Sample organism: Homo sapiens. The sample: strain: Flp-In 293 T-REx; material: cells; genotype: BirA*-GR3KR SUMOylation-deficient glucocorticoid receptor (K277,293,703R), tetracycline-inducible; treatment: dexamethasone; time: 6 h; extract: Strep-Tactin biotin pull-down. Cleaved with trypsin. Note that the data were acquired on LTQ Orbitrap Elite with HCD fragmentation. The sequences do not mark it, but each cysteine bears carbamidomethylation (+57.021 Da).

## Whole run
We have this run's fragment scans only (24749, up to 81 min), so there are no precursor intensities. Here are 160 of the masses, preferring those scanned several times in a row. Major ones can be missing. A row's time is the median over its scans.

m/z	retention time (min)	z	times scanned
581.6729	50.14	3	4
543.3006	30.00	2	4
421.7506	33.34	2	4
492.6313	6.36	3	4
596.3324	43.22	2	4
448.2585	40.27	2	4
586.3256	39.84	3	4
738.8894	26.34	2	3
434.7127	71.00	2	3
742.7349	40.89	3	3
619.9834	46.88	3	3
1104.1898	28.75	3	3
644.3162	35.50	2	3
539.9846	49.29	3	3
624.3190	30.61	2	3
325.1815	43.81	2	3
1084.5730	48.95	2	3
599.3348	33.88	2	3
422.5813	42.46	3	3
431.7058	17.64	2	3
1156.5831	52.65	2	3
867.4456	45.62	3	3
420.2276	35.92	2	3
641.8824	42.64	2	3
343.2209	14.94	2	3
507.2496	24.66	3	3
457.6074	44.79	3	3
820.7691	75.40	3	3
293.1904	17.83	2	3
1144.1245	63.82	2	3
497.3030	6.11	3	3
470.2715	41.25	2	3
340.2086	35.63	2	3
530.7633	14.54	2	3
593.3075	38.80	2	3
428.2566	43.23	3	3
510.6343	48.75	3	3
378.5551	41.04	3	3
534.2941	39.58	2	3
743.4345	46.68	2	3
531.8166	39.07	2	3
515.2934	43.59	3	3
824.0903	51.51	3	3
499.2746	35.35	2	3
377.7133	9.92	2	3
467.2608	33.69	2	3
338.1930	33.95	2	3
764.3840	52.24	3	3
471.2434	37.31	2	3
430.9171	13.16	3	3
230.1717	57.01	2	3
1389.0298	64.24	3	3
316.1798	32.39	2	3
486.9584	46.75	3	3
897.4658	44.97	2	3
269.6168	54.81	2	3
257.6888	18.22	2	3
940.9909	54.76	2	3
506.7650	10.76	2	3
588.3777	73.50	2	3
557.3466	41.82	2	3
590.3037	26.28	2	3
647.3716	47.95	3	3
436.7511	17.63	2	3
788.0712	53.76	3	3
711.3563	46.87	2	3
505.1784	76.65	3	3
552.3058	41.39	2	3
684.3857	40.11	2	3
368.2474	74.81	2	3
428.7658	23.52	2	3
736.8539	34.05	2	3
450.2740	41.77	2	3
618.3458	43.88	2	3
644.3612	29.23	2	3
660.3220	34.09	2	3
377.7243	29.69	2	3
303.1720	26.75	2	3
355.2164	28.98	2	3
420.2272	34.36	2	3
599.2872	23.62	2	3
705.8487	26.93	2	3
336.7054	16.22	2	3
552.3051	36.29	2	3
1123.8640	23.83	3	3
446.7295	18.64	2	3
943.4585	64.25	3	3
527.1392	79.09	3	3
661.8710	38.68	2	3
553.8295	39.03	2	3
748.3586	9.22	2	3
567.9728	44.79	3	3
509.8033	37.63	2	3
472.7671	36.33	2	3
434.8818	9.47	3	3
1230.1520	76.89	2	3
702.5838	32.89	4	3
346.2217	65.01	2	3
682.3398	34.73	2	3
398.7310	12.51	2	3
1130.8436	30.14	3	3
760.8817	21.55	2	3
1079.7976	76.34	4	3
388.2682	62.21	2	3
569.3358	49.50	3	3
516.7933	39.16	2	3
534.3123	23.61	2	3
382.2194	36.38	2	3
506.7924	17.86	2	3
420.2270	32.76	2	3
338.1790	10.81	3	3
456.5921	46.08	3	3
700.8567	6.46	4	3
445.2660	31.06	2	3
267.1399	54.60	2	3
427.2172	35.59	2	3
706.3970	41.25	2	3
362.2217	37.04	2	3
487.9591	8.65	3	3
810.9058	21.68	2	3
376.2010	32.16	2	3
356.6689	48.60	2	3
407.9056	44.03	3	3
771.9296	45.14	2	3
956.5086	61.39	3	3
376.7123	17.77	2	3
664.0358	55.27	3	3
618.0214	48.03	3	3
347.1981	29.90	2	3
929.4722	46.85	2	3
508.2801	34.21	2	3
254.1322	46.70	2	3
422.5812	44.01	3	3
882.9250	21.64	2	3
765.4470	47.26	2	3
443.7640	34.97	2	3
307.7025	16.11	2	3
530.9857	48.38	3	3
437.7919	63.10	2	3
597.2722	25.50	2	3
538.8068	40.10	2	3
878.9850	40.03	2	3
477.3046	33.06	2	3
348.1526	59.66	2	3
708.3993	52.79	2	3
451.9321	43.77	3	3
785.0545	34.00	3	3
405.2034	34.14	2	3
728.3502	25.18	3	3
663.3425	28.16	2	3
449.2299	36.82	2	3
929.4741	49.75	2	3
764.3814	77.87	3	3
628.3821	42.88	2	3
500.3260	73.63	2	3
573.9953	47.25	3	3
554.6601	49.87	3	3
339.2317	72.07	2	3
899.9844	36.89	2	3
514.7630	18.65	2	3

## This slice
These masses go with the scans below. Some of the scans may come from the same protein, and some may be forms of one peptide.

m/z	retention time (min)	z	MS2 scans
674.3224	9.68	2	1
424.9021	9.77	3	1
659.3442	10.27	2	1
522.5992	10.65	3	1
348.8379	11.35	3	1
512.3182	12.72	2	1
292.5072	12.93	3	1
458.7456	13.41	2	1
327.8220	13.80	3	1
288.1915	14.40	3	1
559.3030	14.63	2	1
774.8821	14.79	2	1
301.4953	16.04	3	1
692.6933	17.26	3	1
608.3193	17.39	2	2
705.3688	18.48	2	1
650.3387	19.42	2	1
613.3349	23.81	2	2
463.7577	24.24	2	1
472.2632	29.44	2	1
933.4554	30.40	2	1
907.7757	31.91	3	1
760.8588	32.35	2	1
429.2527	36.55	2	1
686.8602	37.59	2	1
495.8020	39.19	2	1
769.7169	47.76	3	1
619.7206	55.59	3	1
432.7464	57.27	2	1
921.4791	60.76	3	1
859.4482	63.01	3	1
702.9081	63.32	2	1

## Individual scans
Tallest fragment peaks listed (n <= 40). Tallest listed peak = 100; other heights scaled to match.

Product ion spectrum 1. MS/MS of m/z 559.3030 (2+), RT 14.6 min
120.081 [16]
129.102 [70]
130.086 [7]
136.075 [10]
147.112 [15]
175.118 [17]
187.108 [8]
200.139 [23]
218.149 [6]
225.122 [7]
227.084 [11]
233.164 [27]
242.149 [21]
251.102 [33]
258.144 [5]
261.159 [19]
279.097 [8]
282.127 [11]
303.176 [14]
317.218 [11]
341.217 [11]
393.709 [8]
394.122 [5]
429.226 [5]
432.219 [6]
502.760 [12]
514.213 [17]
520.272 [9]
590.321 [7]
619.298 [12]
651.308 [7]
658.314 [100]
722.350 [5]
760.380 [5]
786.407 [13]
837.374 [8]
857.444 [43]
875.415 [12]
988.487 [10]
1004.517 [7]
Fragment matches: 658.31 is y5; 857.44 is y7; 233.16 is a2; 200.14 is internal-AK; 261.16 is b2; 175.12 is y1; 120.08 is Imm-F; 303.18 is y2; 786.41 is y6; 502.76 is y8++; 393.71 is y6++; 1004.52 is y8; 432.22 is y3; 429.23 is y7++
Suggested sequence: IFAKPEEQR (99%)
Probable co-eluting peptide: DYDAMGSQTK, 2+, precursor 558.24. Ions: 147.11 is y1; 279.10 is b2; 394.12 is b3; 520.27 is y5; 651.31 is y6; 722.35 is y7; 837.37 is y8

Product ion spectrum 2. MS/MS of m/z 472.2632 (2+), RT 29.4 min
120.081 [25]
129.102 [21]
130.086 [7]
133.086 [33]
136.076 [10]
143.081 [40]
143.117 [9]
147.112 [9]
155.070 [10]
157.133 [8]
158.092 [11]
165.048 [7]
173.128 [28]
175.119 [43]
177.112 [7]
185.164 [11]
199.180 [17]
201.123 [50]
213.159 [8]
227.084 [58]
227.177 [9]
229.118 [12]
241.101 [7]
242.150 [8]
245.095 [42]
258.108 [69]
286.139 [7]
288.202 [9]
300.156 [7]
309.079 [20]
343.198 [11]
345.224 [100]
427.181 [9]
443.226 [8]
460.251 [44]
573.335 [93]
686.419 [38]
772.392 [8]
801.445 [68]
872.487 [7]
Fragment matches: 345.22 is y3; 573.34 is y5; 258.11 is b3; 801.45 is y7; 201.12 is internal-DI-CO; 460.25 is y4; 175.12 is y1; 143.08 is b2; 686.42 is y6; 199.18 is internal-II-CO; 229.12 is internal-DI; 158.09 is y1-NH3; 288.20 is y2; 227.18 is internal-II; 443.23 is y4-NH3; 286.14 is internal-IDG; 872.49 is y8; 300.16 is internal-ADI
Suggested sequence: AADIIDGLR (99%)

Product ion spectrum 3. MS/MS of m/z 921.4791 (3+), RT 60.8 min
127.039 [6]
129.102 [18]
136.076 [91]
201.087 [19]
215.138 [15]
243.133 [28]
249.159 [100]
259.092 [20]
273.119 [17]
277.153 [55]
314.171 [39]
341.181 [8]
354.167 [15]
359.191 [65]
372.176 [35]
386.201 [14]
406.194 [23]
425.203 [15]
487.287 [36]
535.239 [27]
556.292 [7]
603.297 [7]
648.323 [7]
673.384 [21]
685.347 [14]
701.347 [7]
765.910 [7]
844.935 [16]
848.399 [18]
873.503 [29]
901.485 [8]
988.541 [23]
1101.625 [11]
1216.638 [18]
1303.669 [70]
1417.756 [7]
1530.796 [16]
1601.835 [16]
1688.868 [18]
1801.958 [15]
Fragment matches: 249.16 is a2; 136.08 is Imm-Y; 1303.67 is y12; 359.19 is y3; 277.15 is b2; 314.17 is internal-ELA; 487.29 is y4; 372.18 is internal-LEE; 873.50 is y8; 243.13 is internal-LE; 535.24 is b4; 406.19 is b3; 988.54 is y9; 673.38 is y6; 259.09 is internal-EE; 201.09 is internal-AE; 1216.64 is y11; 848.40 is b7; 1688.87 is y16; 129.10 is y1-H2O; 273.12 is internal-SAN; 844.94 is y16++; 1530.80 is y14; 1601.84 is y15; 354.17 is internal-LEE-H2O; 215.14 is internal-LE-CO; 1801.96 is y17; 386.20 is internal-LSAN; 1101.63 is y10; 341.18 is y3-H2O; 901.49 is y17++; 765.91 is y14++; 701.35 is b6-H2O; 648.32 is b5
Suggested sequence: YLEELAELLSANISDIDSLSVKPDK (99%)

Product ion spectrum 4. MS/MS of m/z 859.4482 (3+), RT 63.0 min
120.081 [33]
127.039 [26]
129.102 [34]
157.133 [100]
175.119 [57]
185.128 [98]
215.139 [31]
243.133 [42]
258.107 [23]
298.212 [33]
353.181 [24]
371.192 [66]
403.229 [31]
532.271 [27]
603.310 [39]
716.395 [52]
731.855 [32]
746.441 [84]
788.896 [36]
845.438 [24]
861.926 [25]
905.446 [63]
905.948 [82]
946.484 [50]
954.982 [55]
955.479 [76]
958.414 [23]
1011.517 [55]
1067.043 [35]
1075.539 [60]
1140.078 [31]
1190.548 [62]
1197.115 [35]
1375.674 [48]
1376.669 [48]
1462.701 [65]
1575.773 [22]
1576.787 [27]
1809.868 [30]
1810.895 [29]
Fragment matches: 157.13 is a2; 185.13 is b2; 905.95 is y16++ iso1; 955.48 is y17++ iso1; 371.19 is internal-LEQ; 1462.70 is y13; 905.45 is y16++; 1190.55 is y10; 1075.54 is y9; 175.12 is y1; 954.98 is y17++; 1011.52 is y18++; 716.40 is y6; 946.48 is y8; 1376.67 is y12 iso1; 1375.67 is y12; 243.13 is internal-LE; 603.31 is y5; 1067.04 is y19-NH3++; 298.21 is b3; 120.08 is Imm-F; 731.86 is y13++; 215.14 is internal-LE-CO; 403.23 is y3; 1140.08 is y20++; 1809.87 is y16; 532.27 is y4; 1576.79 is y14 iso1; 861.93 is y15++; 845.44 is y7; 353.18 is internal-LEQ-H2O; 258.11 is internal-EQ; 1575.77 is y14
Suggested sequence: ALLEQLVSFLSGKDETELAELDR (99%)

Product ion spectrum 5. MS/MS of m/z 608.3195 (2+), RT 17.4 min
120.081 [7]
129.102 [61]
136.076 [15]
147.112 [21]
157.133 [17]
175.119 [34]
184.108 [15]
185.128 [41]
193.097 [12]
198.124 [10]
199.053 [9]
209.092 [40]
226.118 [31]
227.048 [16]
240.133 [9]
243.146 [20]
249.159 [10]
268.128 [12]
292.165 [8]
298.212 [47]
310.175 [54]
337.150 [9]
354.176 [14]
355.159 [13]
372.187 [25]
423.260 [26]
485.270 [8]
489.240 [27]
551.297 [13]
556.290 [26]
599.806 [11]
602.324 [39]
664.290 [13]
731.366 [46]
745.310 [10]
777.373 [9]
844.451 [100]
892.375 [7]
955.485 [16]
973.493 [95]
Fragment matches: 844.45 is y7; 973.49 is y8; 731.37 is y6; 185.13 is internal-IA; 602.32 is y5; 175.12 is y1; 226.12 is b2-NH3; 489.24 is y4; 372.19 is b3; 243.15 is b2; 157.13 is internal-IA-CO; 955.49 is y8-H2O; 354.18 is b3-H2O; 355.16 is b3-NH3; 551.30 is y9++; 599.81 is parent-NH3++; 485.27 is b4
Suggested sequence: NKELEIAQDR (99%)

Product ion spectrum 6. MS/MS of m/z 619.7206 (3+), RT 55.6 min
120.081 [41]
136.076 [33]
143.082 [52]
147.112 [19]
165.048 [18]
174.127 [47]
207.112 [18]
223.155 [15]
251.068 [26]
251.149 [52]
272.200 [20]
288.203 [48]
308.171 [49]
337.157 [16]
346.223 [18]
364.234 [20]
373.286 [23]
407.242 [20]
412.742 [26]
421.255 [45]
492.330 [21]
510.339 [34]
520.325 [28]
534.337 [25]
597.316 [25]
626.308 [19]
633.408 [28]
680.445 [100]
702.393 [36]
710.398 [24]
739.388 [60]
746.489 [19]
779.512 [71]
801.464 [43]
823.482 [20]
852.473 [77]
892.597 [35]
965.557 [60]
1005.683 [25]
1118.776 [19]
Fragment matches: 680.45 is y6; 852.47 is b8; 779.51 is y7; 739.39 is b7; 965.56 is b9; 251.15 is internal-HL; 143.08 is b2; 308.17 is internal-GIH; 421.26 is internal-GIHL; 120.08 is Imm-F; 892.60 is y8; 510.34 is y4; 1005.68 is y9; 492.33 is y4-H2O; 407.24 is internal-VGIH; 364.23 is internal-HLL; 1118.78 is y10; 626.31 is b6; 147.11 is y1; 223.16 is internal-HL-CO
Suggested sequence: AAAFQHLLLLVGIHLLK (99%)

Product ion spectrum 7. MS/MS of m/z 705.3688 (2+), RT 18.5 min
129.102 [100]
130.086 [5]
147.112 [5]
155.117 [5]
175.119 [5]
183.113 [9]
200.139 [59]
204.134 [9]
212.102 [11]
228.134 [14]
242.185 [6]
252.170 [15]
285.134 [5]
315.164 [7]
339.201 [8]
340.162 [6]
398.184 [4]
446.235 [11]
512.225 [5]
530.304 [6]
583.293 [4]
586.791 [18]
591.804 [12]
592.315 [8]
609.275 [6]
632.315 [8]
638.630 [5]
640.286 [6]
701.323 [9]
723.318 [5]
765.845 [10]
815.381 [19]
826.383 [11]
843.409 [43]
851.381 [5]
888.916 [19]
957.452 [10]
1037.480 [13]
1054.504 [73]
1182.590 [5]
Fragment matches: 129.10 is y1-H2O; 1054.50 is y9; 200.14 is a2; 843.41 is y7; 228.13 is b2; 1037.48 is y9-NH3; 591.80 is y10++; 826.38 is y7-NH3; 446.24 is y4; 212.10 is internal-PN; 957.45 is y8; 204.13 is y2; 632.32 is y5; 339.20 is b3-NH3; 315.16 is y3-NH3; 242.19 is internal-LK; 640.29 is internal-PNWNQ; 609.28 is internal-PNPNW; 512.23 is internal-NPNW; 1182.59 is y10; 147.11 is y1; 723.32 is internal-PNPNWN; 130.09 is y1-NH3; 398.18 is internal-PNW; 583.29 is y10-NH3++
Suggested sequence: NLKPNPNWNQGK (99%)

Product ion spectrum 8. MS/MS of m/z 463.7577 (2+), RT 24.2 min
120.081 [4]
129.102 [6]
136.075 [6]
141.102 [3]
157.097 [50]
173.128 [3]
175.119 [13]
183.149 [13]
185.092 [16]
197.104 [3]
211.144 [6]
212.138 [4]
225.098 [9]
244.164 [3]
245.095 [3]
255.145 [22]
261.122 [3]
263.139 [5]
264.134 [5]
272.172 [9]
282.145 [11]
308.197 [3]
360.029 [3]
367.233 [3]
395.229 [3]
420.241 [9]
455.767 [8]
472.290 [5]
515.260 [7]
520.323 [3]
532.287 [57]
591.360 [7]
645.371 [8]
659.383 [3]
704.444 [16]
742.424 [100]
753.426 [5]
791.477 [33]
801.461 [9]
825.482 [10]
Fragment matches: 742.42 is y6; 532.29 is y4; 157.10 is a2; 255.15 is y2-NH3; 185.09 is b2; 175.12 is y1; 183.15 is internal-PI-CO; 282.15 is b3; 420.24 is y7++; 272.17 is y2; 645.37 is y5; 515.26 is y4-NH3; 136.08 is Imm-Y; 211.14 is internal-PI; 264.13 is b3-H2O; 261.12 is internal-PY; 308.20 is internal-PPI; 395.23 is b4; 367.23 is a4
Suggested sequence: SPPIPYPR (99%)

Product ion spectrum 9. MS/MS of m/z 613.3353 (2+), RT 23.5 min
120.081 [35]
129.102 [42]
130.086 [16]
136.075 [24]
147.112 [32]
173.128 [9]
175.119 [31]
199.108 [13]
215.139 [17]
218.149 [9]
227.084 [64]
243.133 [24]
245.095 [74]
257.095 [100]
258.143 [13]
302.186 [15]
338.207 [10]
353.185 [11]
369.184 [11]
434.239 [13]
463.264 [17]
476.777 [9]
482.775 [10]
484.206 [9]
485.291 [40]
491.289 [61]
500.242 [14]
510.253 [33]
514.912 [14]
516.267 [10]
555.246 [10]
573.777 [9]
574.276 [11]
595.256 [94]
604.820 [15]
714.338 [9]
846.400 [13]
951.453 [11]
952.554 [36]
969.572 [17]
Fragment matches: no assignments
Suggested sequence: no reliable match

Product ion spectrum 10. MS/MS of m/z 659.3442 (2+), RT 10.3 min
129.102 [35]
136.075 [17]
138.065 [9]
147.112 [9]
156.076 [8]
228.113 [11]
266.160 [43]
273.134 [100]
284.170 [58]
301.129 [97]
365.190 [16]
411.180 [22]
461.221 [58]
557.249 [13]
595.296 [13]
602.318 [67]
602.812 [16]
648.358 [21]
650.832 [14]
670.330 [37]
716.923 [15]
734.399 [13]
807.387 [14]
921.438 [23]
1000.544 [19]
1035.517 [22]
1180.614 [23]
Fragment matches: 273.13 is a2; 301.13 is b2; 284.17 is y2; 461.22 is b7++; 266.16 is y2-H2O; 670.33 is b5; 129.10 is y1-H2O; 1180.61 is y9; 921.44 is b7; 411.18 is b3-H2O; 648.36 is y5; 1000.54 is y8-NH3; 136.08 is Imm-Y; 365.19 is internal-LHN; 650.83 is parent-NH3++; 807.39 is b6; 557.25 is b4; 147.11 is y1
Suggested sequence: HYQQLHNIHK (99%)

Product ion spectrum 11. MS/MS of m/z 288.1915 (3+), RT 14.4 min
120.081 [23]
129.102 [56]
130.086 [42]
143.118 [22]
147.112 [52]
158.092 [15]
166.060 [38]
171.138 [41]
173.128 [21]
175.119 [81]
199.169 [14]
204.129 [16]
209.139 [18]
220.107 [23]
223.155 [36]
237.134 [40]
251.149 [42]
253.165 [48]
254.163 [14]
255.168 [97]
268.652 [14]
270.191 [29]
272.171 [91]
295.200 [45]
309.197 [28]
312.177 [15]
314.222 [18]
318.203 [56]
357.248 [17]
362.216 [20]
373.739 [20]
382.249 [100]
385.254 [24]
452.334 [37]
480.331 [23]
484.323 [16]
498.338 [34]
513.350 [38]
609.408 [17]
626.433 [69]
Fragment matches: 382.25 is y6++; 255.17 is y6+++; 626.43 is y5; 129.10 is y1-H2O; 147.11 is y1; 130.09 is y1-NH3; 237.13 is b2; 513.35 is y4; 480.33 is internal-LRPL; 373.74 is y6-NH3++; 209.14 is a2; 609.41 is y5-NH3; 357.25 is y3
Suggested sequence: VHLRPLK (99%)

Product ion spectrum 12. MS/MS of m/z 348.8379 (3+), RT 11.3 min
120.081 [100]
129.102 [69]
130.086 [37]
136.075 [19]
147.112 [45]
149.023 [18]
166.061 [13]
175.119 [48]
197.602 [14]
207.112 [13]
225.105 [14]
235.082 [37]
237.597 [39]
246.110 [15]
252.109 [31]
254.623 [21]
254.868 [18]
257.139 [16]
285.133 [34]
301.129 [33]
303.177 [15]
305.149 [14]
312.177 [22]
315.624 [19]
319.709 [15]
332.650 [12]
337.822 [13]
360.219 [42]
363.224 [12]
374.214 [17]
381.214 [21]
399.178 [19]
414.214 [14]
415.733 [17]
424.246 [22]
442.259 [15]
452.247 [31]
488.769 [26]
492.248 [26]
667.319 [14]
Fragment matches: 120.08 is Imm-F; 129.10 is y1-H2O; 147.11 is y1; 235.08 is b2-NH3; 130.09 is y1-NH3; 252.11 is b2; 492.25 is y4-NH3; 381.21 is y3; 399.18 is b3; 332.65 is b5++
Suggested sequence: NHFHQSFK (98%)

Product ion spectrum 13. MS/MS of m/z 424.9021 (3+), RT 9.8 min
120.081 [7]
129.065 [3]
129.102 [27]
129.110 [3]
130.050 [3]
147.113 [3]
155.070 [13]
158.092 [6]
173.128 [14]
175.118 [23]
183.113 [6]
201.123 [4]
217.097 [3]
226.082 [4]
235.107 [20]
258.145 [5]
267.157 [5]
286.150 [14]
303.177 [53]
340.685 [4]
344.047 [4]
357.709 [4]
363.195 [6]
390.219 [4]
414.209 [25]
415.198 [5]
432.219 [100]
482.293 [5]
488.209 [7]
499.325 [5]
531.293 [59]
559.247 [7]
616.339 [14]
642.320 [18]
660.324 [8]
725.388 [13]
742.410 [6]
Fragment matches: 432.22 is y3; 531.29 is y4; 303.18 is y2; 129.10 is b2++; 414.21 is y3-H2O; 175.12 is y1; 642.32 is y5-H2O; 286.15 is y2-NH3; 725.39 is b6-NH3; 660.32 is y5; 363.20 is b6-NH3++; 158.09 is y1-NH3; 742.41 is b6; 499.33 is b4; 482.29 is b4-NH3; 415.20 is y3-NH3
Suggested sequence: KKLENEVEQR (99%)

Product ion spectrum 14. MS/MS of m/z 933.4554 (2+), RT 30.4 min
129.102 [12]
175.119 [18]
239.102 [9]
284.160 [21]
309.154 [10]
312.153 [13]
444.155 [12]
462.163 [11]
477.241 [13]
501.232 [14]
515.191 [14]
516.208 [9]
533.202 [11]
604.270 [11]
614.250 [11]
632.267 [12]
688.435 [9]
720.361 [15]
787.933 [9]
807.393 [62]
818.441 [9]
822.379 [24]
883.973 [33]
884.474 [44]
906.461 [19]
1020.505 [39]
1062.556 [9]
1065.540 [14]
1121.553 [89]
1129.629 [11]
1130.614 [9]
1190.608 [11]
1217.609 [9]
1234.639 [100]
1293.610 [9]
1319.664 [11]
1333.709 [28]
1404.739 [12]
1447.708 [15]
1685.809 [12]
Fragment matches: 1234.64 is y13; 1121.55 is y12; 807.39 is y9; 1020.51 is y11; 1333.71 is y14; 906.46 is y10; 175.12 is y1; 720.36 is y8; 515.19 is b6-H2O; 477.24 is y5; 632.27 is b7; 1404.74 is y15; 444.16 is b5-H2O; 533.20 is b6; 604.27 is a7; 462.16 is b5; 1217.61 is y13-NH3
Suggested sequence: MGGTDAVITNVSGSVSSAGR (99%)

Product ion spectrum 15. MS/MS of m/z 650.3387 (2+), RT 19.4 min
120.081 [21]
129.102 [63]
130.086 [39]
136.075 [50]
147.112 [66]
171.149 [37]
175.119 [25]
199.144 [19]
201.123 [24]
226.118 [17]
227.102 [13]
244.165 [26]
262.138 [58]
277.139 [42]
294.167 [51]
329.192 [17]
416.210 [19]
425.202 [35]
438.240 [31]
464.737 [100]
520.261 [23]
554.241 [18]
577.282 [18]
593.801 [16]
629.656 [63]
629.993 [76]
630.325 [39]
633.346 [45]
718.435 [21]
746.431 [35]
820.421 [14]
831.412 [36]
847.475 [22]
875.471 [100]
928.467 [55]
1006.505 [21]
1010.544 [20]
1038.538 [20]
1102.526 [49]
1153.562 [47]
Fragment matches: 875.47 is b7; 147.11 is y1; 129.10 is y1-H2O; 262.14 is y2; 294.17 is b2; 136.08 is Imm-Y; 1153.56 is b9; 633.35 is b5; 277.14 is b2-NH3; 130.09 is y1-NH3; 746.43 is b6; 425.20 is y3; 438.24 is b7++; 520.26 is b4; 847.48 is a7; 1006.51 is y8; 718.44 is a6; 1010.54 is a8; 1038.54 is b8; 577.28 is b9++; 554.24 is y4; 227.10 is internal-PE
Suggested sequence: HRPELIEYDK (99%)

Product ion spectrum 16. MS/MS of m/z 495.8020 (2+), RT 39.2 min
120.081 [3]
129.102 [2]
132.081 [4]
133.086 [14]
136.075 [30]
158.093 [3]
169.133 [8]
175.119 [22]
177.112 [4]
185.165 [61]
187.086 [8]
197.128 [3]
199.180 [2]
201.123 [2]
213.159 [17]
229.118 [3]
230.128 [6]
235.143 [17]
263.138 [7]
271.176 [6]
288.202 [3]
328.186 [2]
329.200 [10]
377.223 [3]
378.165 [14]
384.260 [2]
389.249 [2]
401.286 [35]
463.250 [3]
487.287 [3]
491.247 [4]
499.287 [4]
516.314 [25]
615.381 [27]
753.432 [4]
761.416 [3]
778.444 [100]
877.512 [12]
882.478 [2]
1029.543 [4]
Fragment matches: 778.44 is y6; 185.17 is a2; 401.29 is y3; 136.08 is Imm-Y; 615.38 is y5; 516.31 is y4; 175.12 is y1; 235.14 is internal-VY-CO; 213.16 is b2; 378.17 is internal-YVD; 877.51 is y7; 263.14 is internal-VY; 271.18 is y2-NH3; 491.25 is internal-YVDL; 499.29 is y4-NH3; 487.29 is parent-NH3++; 288.20 is y2; 761.42 is y6-NH3; 158.09 is y1-NH3; 229.12 is internal-DL; 328.19 is internal-VDL; 384.26 is y3-NH3; 201.12 is internal-DL-CO
Suggested sequence: LVYVDLLR (99%)

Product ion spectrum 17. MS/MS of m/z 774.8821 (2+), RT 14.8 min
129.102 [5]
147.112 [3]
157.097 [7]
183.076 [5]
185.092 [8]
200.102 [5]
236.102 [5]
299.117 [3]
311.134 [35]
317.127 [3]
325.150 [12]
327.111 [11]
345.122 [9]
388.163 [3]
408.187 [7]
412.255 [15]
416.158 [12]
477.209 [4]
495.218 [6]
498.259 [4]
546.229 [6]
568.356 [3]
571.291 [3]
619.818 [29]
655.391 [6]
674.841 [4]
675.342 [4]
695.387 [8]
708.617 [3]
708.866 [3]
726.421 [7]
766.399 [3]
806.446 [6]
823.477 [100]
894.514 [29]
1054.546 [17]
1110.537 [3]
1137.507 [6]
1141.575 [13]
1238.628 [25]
Fragment matches: 823.48 is y8; 311.13 is b3; 619.82 is y12++; 894.51 is y9; 1238.63 is y12; 1054.55 is y10; 412.26 is y4; 1141.58 is y11; 416.16 is internal-PSCA; 327.11 is internal-PSC-H2O; 345.12 is internal-PSC; 185.09 is internal-PS; 157.10 is internal-PS-CO; 408.19 is b4; 726.42 is y7; 655.39 is y6; 1137.51 is b11; 495.22 is b5; 806.45 is y8-NH3; 183.08 is b2; 200.10 is internal-AQ; 129.10 is y1-H2O; 675.34 is y13-H2O++ iso1; 477.21 is b5-H2O; 674.84 is y13-H2O++; 568.36 is y5; 571.29 is y11++; 147.11 is y1
Suggested sequence: (-17.03)-QAQPSCAPASRPPAK (99%)

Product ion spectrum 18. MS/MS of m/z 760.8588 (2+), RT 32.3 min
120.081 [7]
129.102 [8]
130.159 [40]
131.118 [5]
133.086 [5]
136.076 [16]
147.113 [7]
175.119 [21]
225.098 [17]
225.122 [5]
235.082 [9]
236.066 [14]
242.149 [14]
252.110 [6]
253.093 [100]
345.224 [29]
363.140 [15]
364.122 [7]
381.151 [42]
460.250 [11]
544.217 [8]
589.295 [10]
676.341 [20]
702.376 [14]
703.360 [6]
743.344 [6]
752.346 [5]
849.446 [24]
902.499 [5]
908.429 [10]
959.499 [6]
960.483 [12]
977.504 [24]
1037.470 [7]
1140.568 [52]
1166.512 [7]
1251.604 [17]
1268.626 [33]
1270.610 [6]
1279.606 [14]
Fragment matches: 253.09 is b2; 1140.57 is y9; 381.15 is b3; 1268.63 is y10; 345.22 is y3; 849.45 is y7; 977.50 is y8; 175.12 is y1; 225.10 is a2; 1251.60 is y10-NH3; 136.08 is Imm-Y; 363.14 is b3-H2O; 702.38 is y6; 960.48 is y8-NH3; 460.25 is y4; 589.30 is y5; 235.08 is b2-H2O; 544.22 is b4; 120.08 is Imm-F; 364.12 is b3-NH3; 959.50 is y8-H2O; 752.35 is parent-NH3++
Suggested sequence: DHQYQFLEDAVR (99%)

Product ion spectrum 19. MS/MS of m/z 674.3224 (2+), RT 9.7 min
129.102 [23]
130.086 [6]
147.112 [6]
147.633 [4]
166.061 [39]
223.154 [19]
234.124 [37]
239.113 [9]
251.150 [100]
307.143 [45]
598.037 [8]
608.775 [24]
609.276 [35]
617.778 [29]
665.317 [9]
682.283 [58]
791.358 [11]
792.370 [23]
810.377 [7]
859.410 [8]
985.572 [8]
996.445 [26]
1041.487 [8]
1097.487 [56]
Fragment matches: 251.15 is b2; 682.28 is y5; 1097.49 is y9; 307.14 is y2; 609.28 is y10-H2O++ iso1; 617.78 is y10++; 996.45 is y8; 608.78 is y10-H2O++; 129.10 is y1-H2O; 792.37 is y6-H2O; 223.15 is a2; 239.11 is internal-HT; 665.32 is parent-H2O++; 1041.49 is b9; 810.38 is y6; 130.09 is y1-NH3; 147.11 is y1
Suggested sequence: IHTGEKPYDCK (99%)

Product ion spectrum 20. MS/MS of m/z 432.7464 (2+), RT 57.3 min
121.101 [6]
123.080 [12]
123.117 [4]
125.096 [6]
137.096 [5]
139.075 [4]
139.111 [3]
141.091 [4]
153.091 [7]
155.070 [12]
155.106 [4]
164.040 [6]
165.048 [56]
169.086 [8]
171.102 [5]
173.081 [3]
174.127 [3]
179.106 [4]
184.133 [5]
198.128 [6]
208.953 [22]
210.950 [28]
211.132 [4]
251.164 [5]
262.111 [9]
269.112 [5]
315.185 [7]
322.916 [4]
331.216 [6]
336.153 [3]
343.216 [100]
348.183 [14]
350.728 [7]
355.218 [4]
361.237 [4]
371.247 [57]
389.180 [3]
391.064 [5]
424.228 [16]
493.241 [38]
Fragment matches: no assignments
Suggested sequence: unassigned

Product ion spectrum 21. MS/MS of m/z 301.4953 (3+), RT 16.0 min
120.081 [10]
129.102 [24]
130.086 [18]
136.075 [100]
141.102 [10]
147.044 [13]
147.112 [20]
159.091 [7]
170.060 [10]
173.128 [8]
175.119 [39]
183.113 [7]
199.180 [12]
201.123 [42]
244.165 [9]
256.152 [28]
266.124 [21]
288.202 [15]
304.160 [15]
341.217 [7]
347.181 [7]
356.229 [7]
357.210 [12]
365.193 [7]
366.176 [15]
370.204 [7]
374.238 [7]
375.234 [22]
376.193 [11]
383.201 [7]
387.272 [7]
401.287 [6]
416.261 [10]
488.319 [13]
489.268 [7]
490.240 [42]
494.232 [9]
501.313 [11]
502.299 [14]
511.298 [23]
Fragment matches: 136.08 is Imm-Y; 256.15 is y4++; 129.10 is y1-H2O; 511.30 is y4; 147.11 is y1; 130.09 is y1-NH3; 366.18 is internal-DLH; 357.21 is y3-NH3; 494.23 is internal-DLHQ; 374.24 is y3; 365.19 is internal-HQV; 370.20 is y6++; 356.23 is y3-H2O
Suggested sequence: YDLHQVK (98%)

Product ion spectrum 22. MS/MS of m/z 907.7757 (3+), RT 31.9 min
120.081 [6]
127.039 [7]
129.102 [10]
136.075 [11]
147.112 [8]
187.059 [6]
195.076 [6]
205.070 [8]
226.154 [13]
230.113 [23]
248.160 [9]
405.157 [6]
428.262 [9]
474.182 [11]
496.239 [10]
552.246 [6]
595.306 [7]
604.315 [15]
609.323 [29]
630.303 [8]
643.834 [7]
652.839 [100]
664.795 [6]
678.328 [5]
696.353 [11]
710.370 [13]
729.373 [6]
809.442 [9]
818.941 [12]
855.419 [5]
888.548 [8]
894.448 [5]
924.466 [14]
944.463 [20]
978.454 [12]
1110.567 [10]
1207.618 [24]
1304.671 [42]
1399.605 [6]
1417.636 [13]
Fragment matches: 652.84 is y12++; 1304.67 is y12; 609.32 is y5; 1207.62 is y11; 230.11 is b2; 604.32 is y11++; 924.47 is y8; 226.15 is internal-PK; 710.37 is y6; 1417.64 is b13; 136.08 is Imm-Y; 474.18 is b4; 496.24 is internal-PPSVD; 129.10 is y1-H2O; 1110.57 is y10; 248.16 is y2; 809.44 is y7; 630.30 is internal-PKPFC; 147.11 is y1; 643.83 is y12-H2O++; 595.31 is y11-H2O++; 405.16 is internal-PFC; 120.08 is Imm-F; 664.80 is b12-H2O++; 729.37 is internal-PKPFCV; 552.25 is b9++
Suggested sequence: TQEDPKPFCVGSAPPSVDVTPTYTK (99%)

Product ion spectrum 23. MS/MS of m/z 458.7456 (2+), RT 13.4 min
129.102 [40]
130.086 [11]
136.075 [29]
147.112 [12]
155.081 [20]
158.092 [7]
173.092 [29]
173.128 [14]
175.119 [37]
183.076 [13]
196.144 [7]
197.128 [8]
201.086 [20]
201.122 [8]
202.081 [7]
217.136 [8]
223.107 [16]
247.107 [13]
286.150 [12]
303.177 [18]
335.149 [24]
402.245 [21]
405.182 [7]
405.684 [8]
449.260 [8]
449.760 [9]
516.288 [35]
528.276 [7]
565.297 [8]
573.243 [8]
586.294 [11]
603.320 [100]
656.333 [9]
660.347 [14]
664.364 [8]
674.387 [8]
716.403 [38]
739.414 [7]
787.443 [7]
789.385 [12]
Fragment matches: 603.32 is y5; 716.40 is y6; 175.12 is y1; 516.29 is y4; 173.09 is a2; 402.25 is y3; 201.09 is b2; 303.18 is y2; 173.13 is internal-LS-CO; 183.08 is b2-H2O; 286.15 is y2-NH3; 586.29 is y5-NH3; 201.12 is internal-LS; 787.44 is y7; 202.08 is internal-SN; 158.09 is y1-NH3
Suggested sequence: EALSNVQR (99%)

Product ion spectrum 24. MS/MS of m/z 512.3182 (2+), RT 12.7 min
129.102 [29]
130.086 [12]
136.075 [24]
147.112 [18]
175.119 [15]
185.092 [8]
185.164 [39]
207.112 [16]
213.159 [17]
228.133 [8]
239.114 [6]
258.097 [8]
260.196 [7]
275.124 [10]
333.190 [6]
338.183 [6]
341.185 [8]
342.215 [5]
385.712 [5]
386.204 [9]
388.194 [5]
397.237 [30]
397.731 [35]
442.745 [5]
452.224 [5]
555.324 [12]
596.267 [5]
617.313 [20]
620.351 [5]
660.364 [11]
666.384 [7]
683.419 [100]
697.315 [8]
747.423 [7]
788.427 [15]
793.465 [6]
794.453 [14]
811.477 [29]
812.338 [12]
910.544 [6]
Fragment matches: 683.42 is y6; 185.16 is a2; 397.73 is y7-NH3++; 397.24 is y7-H2O++; 811.48 is y7; 129.10 is y1-H2O; 147.11 is y1; 213.16 is b2; 794.45 is y7-NH3; 130.09 is y1-NH3; 185.09 is internal-PS; 228.13 is internal-VQ; 910.54 is y8; 793.47 is y7-H2O; 342.22 is y6++
Suggested sequence: IVQPSRPVK (99%)

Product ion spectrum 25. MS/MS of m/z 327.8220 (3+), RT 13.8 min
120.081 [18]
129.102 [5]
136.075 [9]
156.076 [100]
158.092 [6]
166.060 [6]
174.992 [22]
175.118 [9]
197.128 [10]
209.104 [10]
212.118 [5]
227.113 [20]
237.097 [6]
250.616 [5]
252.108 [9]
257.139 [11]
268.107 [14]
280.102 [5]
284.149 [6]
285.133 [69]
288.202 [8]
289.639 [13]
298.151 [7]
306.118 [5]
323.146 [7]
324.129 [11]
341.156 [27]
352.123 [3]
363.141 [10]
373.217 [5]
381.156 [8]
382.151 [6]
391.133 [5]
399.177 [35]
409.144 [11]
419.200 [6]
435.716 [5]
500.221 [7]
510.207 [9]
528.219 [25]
Fragment matches: 156.08 is y1; 285.13 is b2; 399.18 is b3; 341.16 is y3; 528.22 is b4; 227.11 is y2; 120.08 is Imm-F; 324.13 is y3-NH3; 257.14 is a2; 209.10 is y2-H2O; 510.21 is b4-H2O; 252.11 is internal-HN; 500.22 is a4; 323.15 is y3-H2O; 382.15 is b3-NH3
Suggested sequence: FHNELNAH (99%)

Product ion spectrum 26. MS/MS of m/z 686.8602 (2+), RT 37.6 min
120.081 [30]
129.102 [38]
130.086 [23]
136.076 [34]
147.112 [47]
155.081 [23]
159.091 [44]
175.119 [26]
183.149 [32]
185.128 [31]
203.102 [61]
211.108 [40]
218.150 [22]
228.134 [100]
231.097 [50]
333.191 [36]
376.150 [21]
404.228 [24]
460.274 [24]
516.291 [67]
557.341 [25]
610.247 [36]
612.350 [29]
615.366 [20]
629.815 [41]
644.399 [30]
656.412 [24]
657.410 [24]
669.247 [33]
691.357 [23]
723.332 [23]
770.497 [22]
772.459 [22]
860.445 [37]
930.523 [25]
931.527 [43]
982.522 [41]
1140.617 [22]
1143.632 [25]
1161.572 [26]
Fragment matches: 147.11 is y1; 159.09 is Imm-W; 629.82 is y12++; 129.10 is y1-H2O; 333.19 is y2; 183.15 is a2; 1161.57 is y11; 404.23 is y3; 691.36 is y6; 130.09 is y1-NH3
Suggested sequence: LPGGNEIGMVAWK as its M+1 isotope (80%)

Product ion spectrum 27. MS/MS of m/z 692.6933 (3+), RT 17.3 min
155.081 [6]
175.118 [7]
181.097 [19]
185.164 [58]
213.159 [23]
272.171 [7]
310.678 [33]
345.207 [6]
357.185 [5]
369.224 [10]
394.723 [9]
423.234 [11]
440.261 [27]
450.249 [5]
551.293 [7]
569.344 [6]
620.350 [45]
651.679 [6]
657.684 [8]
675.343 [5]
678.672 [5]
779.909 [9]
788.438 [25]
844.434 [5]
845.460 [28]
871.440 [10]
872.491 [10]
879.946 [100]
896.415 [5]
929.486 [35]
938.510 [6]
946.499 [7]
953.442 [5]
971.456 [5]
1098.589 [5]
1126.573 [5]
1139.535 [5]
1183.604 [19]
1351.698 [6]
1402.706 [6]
Fragment matches: no assignments
Suggested sequence: no confident match

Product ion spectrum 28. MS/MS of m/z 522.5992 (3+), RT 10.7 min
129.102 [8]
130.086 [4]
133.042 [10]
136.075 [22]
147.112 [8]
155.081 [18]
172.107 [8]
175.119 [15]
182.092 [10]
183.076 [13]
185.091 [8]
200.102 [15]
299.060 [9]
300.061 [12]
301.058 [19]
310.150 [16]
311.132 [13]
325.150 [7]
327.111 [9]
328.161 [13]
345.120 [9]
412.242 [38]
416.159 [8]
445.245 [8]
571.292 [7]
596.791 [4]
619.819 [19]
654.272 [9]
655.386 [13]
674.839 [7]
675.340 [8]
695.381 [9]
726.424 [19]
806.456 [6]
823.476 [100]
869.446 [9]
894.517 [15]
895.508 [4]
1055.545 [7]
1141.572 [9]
Compared with scan 17, this peptide measures about 17.03 Da heavier. Recurring here: scan 17's y1, y6, y7, y8, y9, y11, y11++ and y12++. Moved by the same mass: that scan's b2 to 200.10, b3 to 328.16.
Fragment matches: 823.48 is y8; 412.24 is y8++; 726.42 is y7; 619.82 is y12++; 310.15 is b3-H2O; 894.52 is y9; 200.10 is b2; 655.39 is y6; 328.16 is b3; 183.08 is b2-NH3; 311.13 is b3-NH3; 133.04 is Imm-C(cam); 182.09 is b2-H2O; 327.11 is internal-PSC-H2O; 345.12 is internal-PSC; 1141.57 is y11; 675.34 is y13-NH3++; 185.09 is internal-PS; 129.10 is y1-H2O; 416.16 is internal-PSCA; 147.11 is y1; 172.11 is a2; 674.84 is y13-H2O++; 571.29 is y11++; 806.46 is y8-NH3; 130.09 is y1-NH3
Suggested sequence: QAQPSCAPASRPPAK (99%)

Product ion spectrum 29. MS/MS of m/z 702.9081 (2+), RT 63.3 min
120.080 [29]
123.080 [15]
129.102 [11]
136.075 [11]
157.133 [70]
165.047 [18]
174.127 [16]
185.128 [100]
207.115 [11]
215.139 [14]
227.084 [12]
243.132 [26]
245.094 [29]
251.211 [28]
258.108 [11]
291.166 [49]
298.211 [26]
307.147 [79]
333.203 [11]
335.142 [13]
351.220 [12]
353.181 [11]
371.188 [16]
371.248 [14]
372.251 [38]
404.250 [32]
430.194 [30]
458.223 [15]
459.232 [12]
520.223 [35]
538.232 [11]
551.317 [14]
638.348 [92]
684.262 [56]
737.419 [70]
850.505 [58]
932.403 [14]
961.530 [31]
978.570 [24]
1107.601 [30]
Compared with scan 4, this peptide measures about 1171.52 Da lighter. Shared peaks include scan 4's b2 and b3. Shifted by that mass: scan 4's y14 to 404.25 (y4 here), y16 to 638.35 (y6 here).
Fragment matches: 185.13 is b2; 638.35 is y6; 157.13 is a2; 737.42 is y7; 850.51 is y8; 291.17 is y3; 404.25 is y4; 961.53 is y9-NH3; 1107.60 is y10; 120.08 is Imm-F; 243.13 is internal-LE; 298.21 is b3; 978.57 is y9; 215.14 is internal-LE-CO; 551.32 is y5; 129.10 is y1-H2O; 258.11 is internal-EQ
Suggested sequence: ALLEQLVSFLSGK (99%)

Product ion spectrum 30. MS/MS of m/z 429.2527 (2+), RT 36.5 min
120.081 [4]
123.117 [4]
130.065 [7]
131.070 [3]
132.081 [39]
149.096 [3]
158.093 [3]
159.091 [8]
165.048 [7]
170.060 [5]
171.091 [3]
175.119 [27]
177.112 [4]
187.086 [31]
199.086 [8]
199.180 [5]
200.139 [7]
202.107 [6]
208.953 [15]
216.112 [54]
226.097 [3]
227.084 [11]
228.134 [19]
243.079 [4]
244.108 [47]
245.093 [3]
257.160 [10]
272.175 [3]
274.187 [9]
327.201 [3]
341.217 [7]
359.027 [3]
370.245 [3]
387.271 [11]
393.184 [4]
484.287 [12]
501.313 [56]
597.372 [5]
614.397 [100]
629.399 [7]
Fragment matches: 614.40 is y5; 501.31 is y4; 216.11 is a2; 244.11 is b2; 175.12 is y1; 228.13 is internal-LN; 484.29 is y4-NH3; 387.27 is y3; 257.16 is y2-NH3; 274.19 is y2; 159.09 is Imm-W; 341.22 is internal-LNI; 200.14 is internal-LN-CO; 597.37 is y5-NH3; 370.25 is y3-NH3; 158.09 is y1-NH3; 327.20 is internal-NIV; 226.10 is b2-H2O
Suggested sequence: GWLNIVR (99%)

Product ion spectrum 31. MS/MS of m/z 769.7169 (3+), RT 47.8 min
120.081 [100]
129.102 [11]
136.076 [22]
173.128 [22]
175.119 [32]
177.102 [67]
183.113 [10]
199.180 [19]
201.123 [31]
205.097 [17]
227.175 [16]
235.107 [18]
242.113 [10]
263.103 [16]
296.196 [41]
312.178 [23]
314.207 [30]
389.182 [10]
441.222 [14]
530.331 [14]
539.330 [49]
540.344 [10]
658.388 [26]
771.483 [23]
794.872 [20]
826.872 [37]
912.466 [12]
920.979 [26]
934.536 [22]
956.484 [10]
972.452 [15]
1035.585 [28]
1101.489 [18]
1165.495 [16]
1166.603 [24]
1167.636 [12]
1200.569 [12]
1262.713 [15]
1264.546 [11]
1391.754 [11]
Fragment matches: 120.08 is Imm-F; 177.10 is a2; 175.12 is y1; 1035.59 is y8; 920.98 is y15++; 658.39 is y5; 934.54 is y7; 136.08 is Imm-Y; 199.18 is internal-LL-CO; 235.11 is internal-FD-CO; 205.10 is b2; 263.10 is internal-FD; 227.18 is internal-LL; 1262.71 is y10; 530.33 is y4; 912.47 is y15-NH3++; 1391.75 is y11
Suggested sequence: GFFDPNTHENLTYLQLLER (90%)

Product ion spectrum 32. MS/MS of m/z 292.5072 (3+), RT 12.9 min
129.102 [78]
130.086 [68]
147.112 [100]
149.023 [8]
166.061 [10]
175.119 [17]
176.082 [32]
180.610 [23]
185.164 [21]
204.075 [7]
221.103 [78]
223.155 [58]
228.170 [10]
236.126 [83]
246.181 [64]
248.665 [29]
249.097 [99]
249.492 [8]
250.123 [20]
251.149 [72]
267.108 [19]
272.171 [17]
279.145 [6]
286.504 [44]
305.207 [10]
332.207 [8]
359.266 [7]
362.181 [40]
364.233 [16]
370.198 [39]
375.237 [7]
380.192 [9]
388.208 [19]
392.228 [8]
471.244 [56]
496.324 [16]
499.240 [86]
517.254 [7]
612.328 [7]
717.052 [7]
Fragment matches: 147.11 is y1; 249.10 is b2-H2O; 499.24 is b4-H2O; 129.10 is y1-H2O; 251.15 is internal-HL; 130.09 is y1-NH3; 246.18 is y2; 223.16 is internal-HL-CO; 286.50 is parent-H2O+++; 362.18 is b3-H2O; 248.67 is y4++; 250.12 is b4-H2O++; 267.11 is b2; 388.21 is internal-HLH; 496.32 is y4; 364.23 is internal-LHI; 305.21 is y5++; 228.17 is y2-H2O; 380.19 is b3; 249.49 is y6+++; 517.25 is b4; 612.33 is b5-H2O; 359.27 is y3
Suggested sequence: EHLHIVK (99%)

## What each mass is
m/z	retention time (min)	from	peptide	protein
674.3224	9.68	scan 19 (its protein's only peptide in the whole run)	IHTGEKPYDCK	ZNF709 (or a close relative) (rests on one peptide)
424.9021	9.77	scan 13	KKLENEVEQR	TPR
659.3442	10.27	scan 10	HYQQLHNIHK	TRPS1
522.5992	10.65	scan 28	QAQPSCAPASRPPAK	BCOR
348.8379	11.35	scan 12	NHFHQSFK	ZNF451
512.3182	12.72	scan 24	IVQPSRPVK	CHD8
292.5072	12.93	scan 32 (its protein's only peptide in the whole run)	EHLHIVK	LMAN1 (rests on one peptide)
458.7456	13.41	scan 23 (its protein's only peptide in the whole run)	EALSNVQR	CSTPP1 (rests on one peptide)
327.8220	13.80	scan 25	FHNELNAH	TPR
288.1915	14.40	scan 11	VHLRPLK	AFG3L2
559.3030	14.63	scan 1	IFAKPEEQR	GNL2
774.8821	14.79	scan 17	(-17.03)-QAQPSCAPASRPPAK	BCOR
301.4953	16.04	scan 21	YDLHQVK	MYBBP1A
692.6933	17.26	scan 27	unknown	-
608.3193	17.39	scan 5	NKELEIAQDR	TPR
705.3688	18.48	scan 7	NLKPNPNWNQGK	BCOR
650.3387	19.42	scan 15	HRPELIEYDK	ACTN4
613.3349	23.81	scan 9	unknown	-
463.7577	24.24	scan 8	SPPIPYPR	BCOR
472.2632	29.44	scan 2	AADIIDGLR	SIN3A
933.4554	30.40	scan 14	MGGTDAVITNVSGSVSSAGR	BCOR
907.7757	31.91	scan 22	TQEDPKPFCVGSAPPSVDVTPTYTK	BCOR
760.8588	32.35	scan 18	DHQYQFLEDAVR	TRIM28
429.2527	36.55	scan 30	GWLNIVR	BCOR
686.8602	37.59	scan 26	LPGGNEIGMVAWK as its M+1 isotope (uncertain)	ACACA, if the peptide is right
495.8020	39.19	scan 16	LVYVDLLR	BCOR
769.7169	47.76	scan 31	GFFDPNTHENLTYLQLLER	EPPK1 (or a close relative)
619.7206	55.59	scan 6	AAAFQHLLLLVGIHLLK	MYBBP1A
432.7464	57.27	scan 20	unknown	-
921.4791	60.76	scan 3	YLEELAELLSANISDIDSLSVKPDK	NCOA1
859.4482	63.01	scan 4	ALLEQLVSFLSGKDETELAELDR	NCOA1
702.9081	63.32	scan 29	ALLEQLVSFLSGK	NCOA1

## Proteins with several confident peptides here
- Scans 3, 4 and 29: 3 peptides of Nuclear receptor coactivator 1 (NCOA1, Q15788). These scans cover residues 42-66 and 931-953 of its 1441 residues.
- Scans 5, 13 and 25: 3 peptides of Nucleoprotein TPR (TPR, P12270). These scans cover residues 96-105, 275-282 and 853-862 of its 2363 residues.
- Scans 6 and 21: 2 peptides of Myb-binding protein 1A (MYBBP1A, Q9BQG0). These scans cover residues 119-125 and 592-608 of its 1328 residues.
- Scans 7, 8, 14, 16, 17, 22, 28 and 30: 7 peptides of BCL-6 corepressor (BCOR, Q6W2J9). These scans cover residues 547-566, 648-655, 784-795, 803-810, 917-941, 1306-1320 and 1508-1514 of its 1755 residues.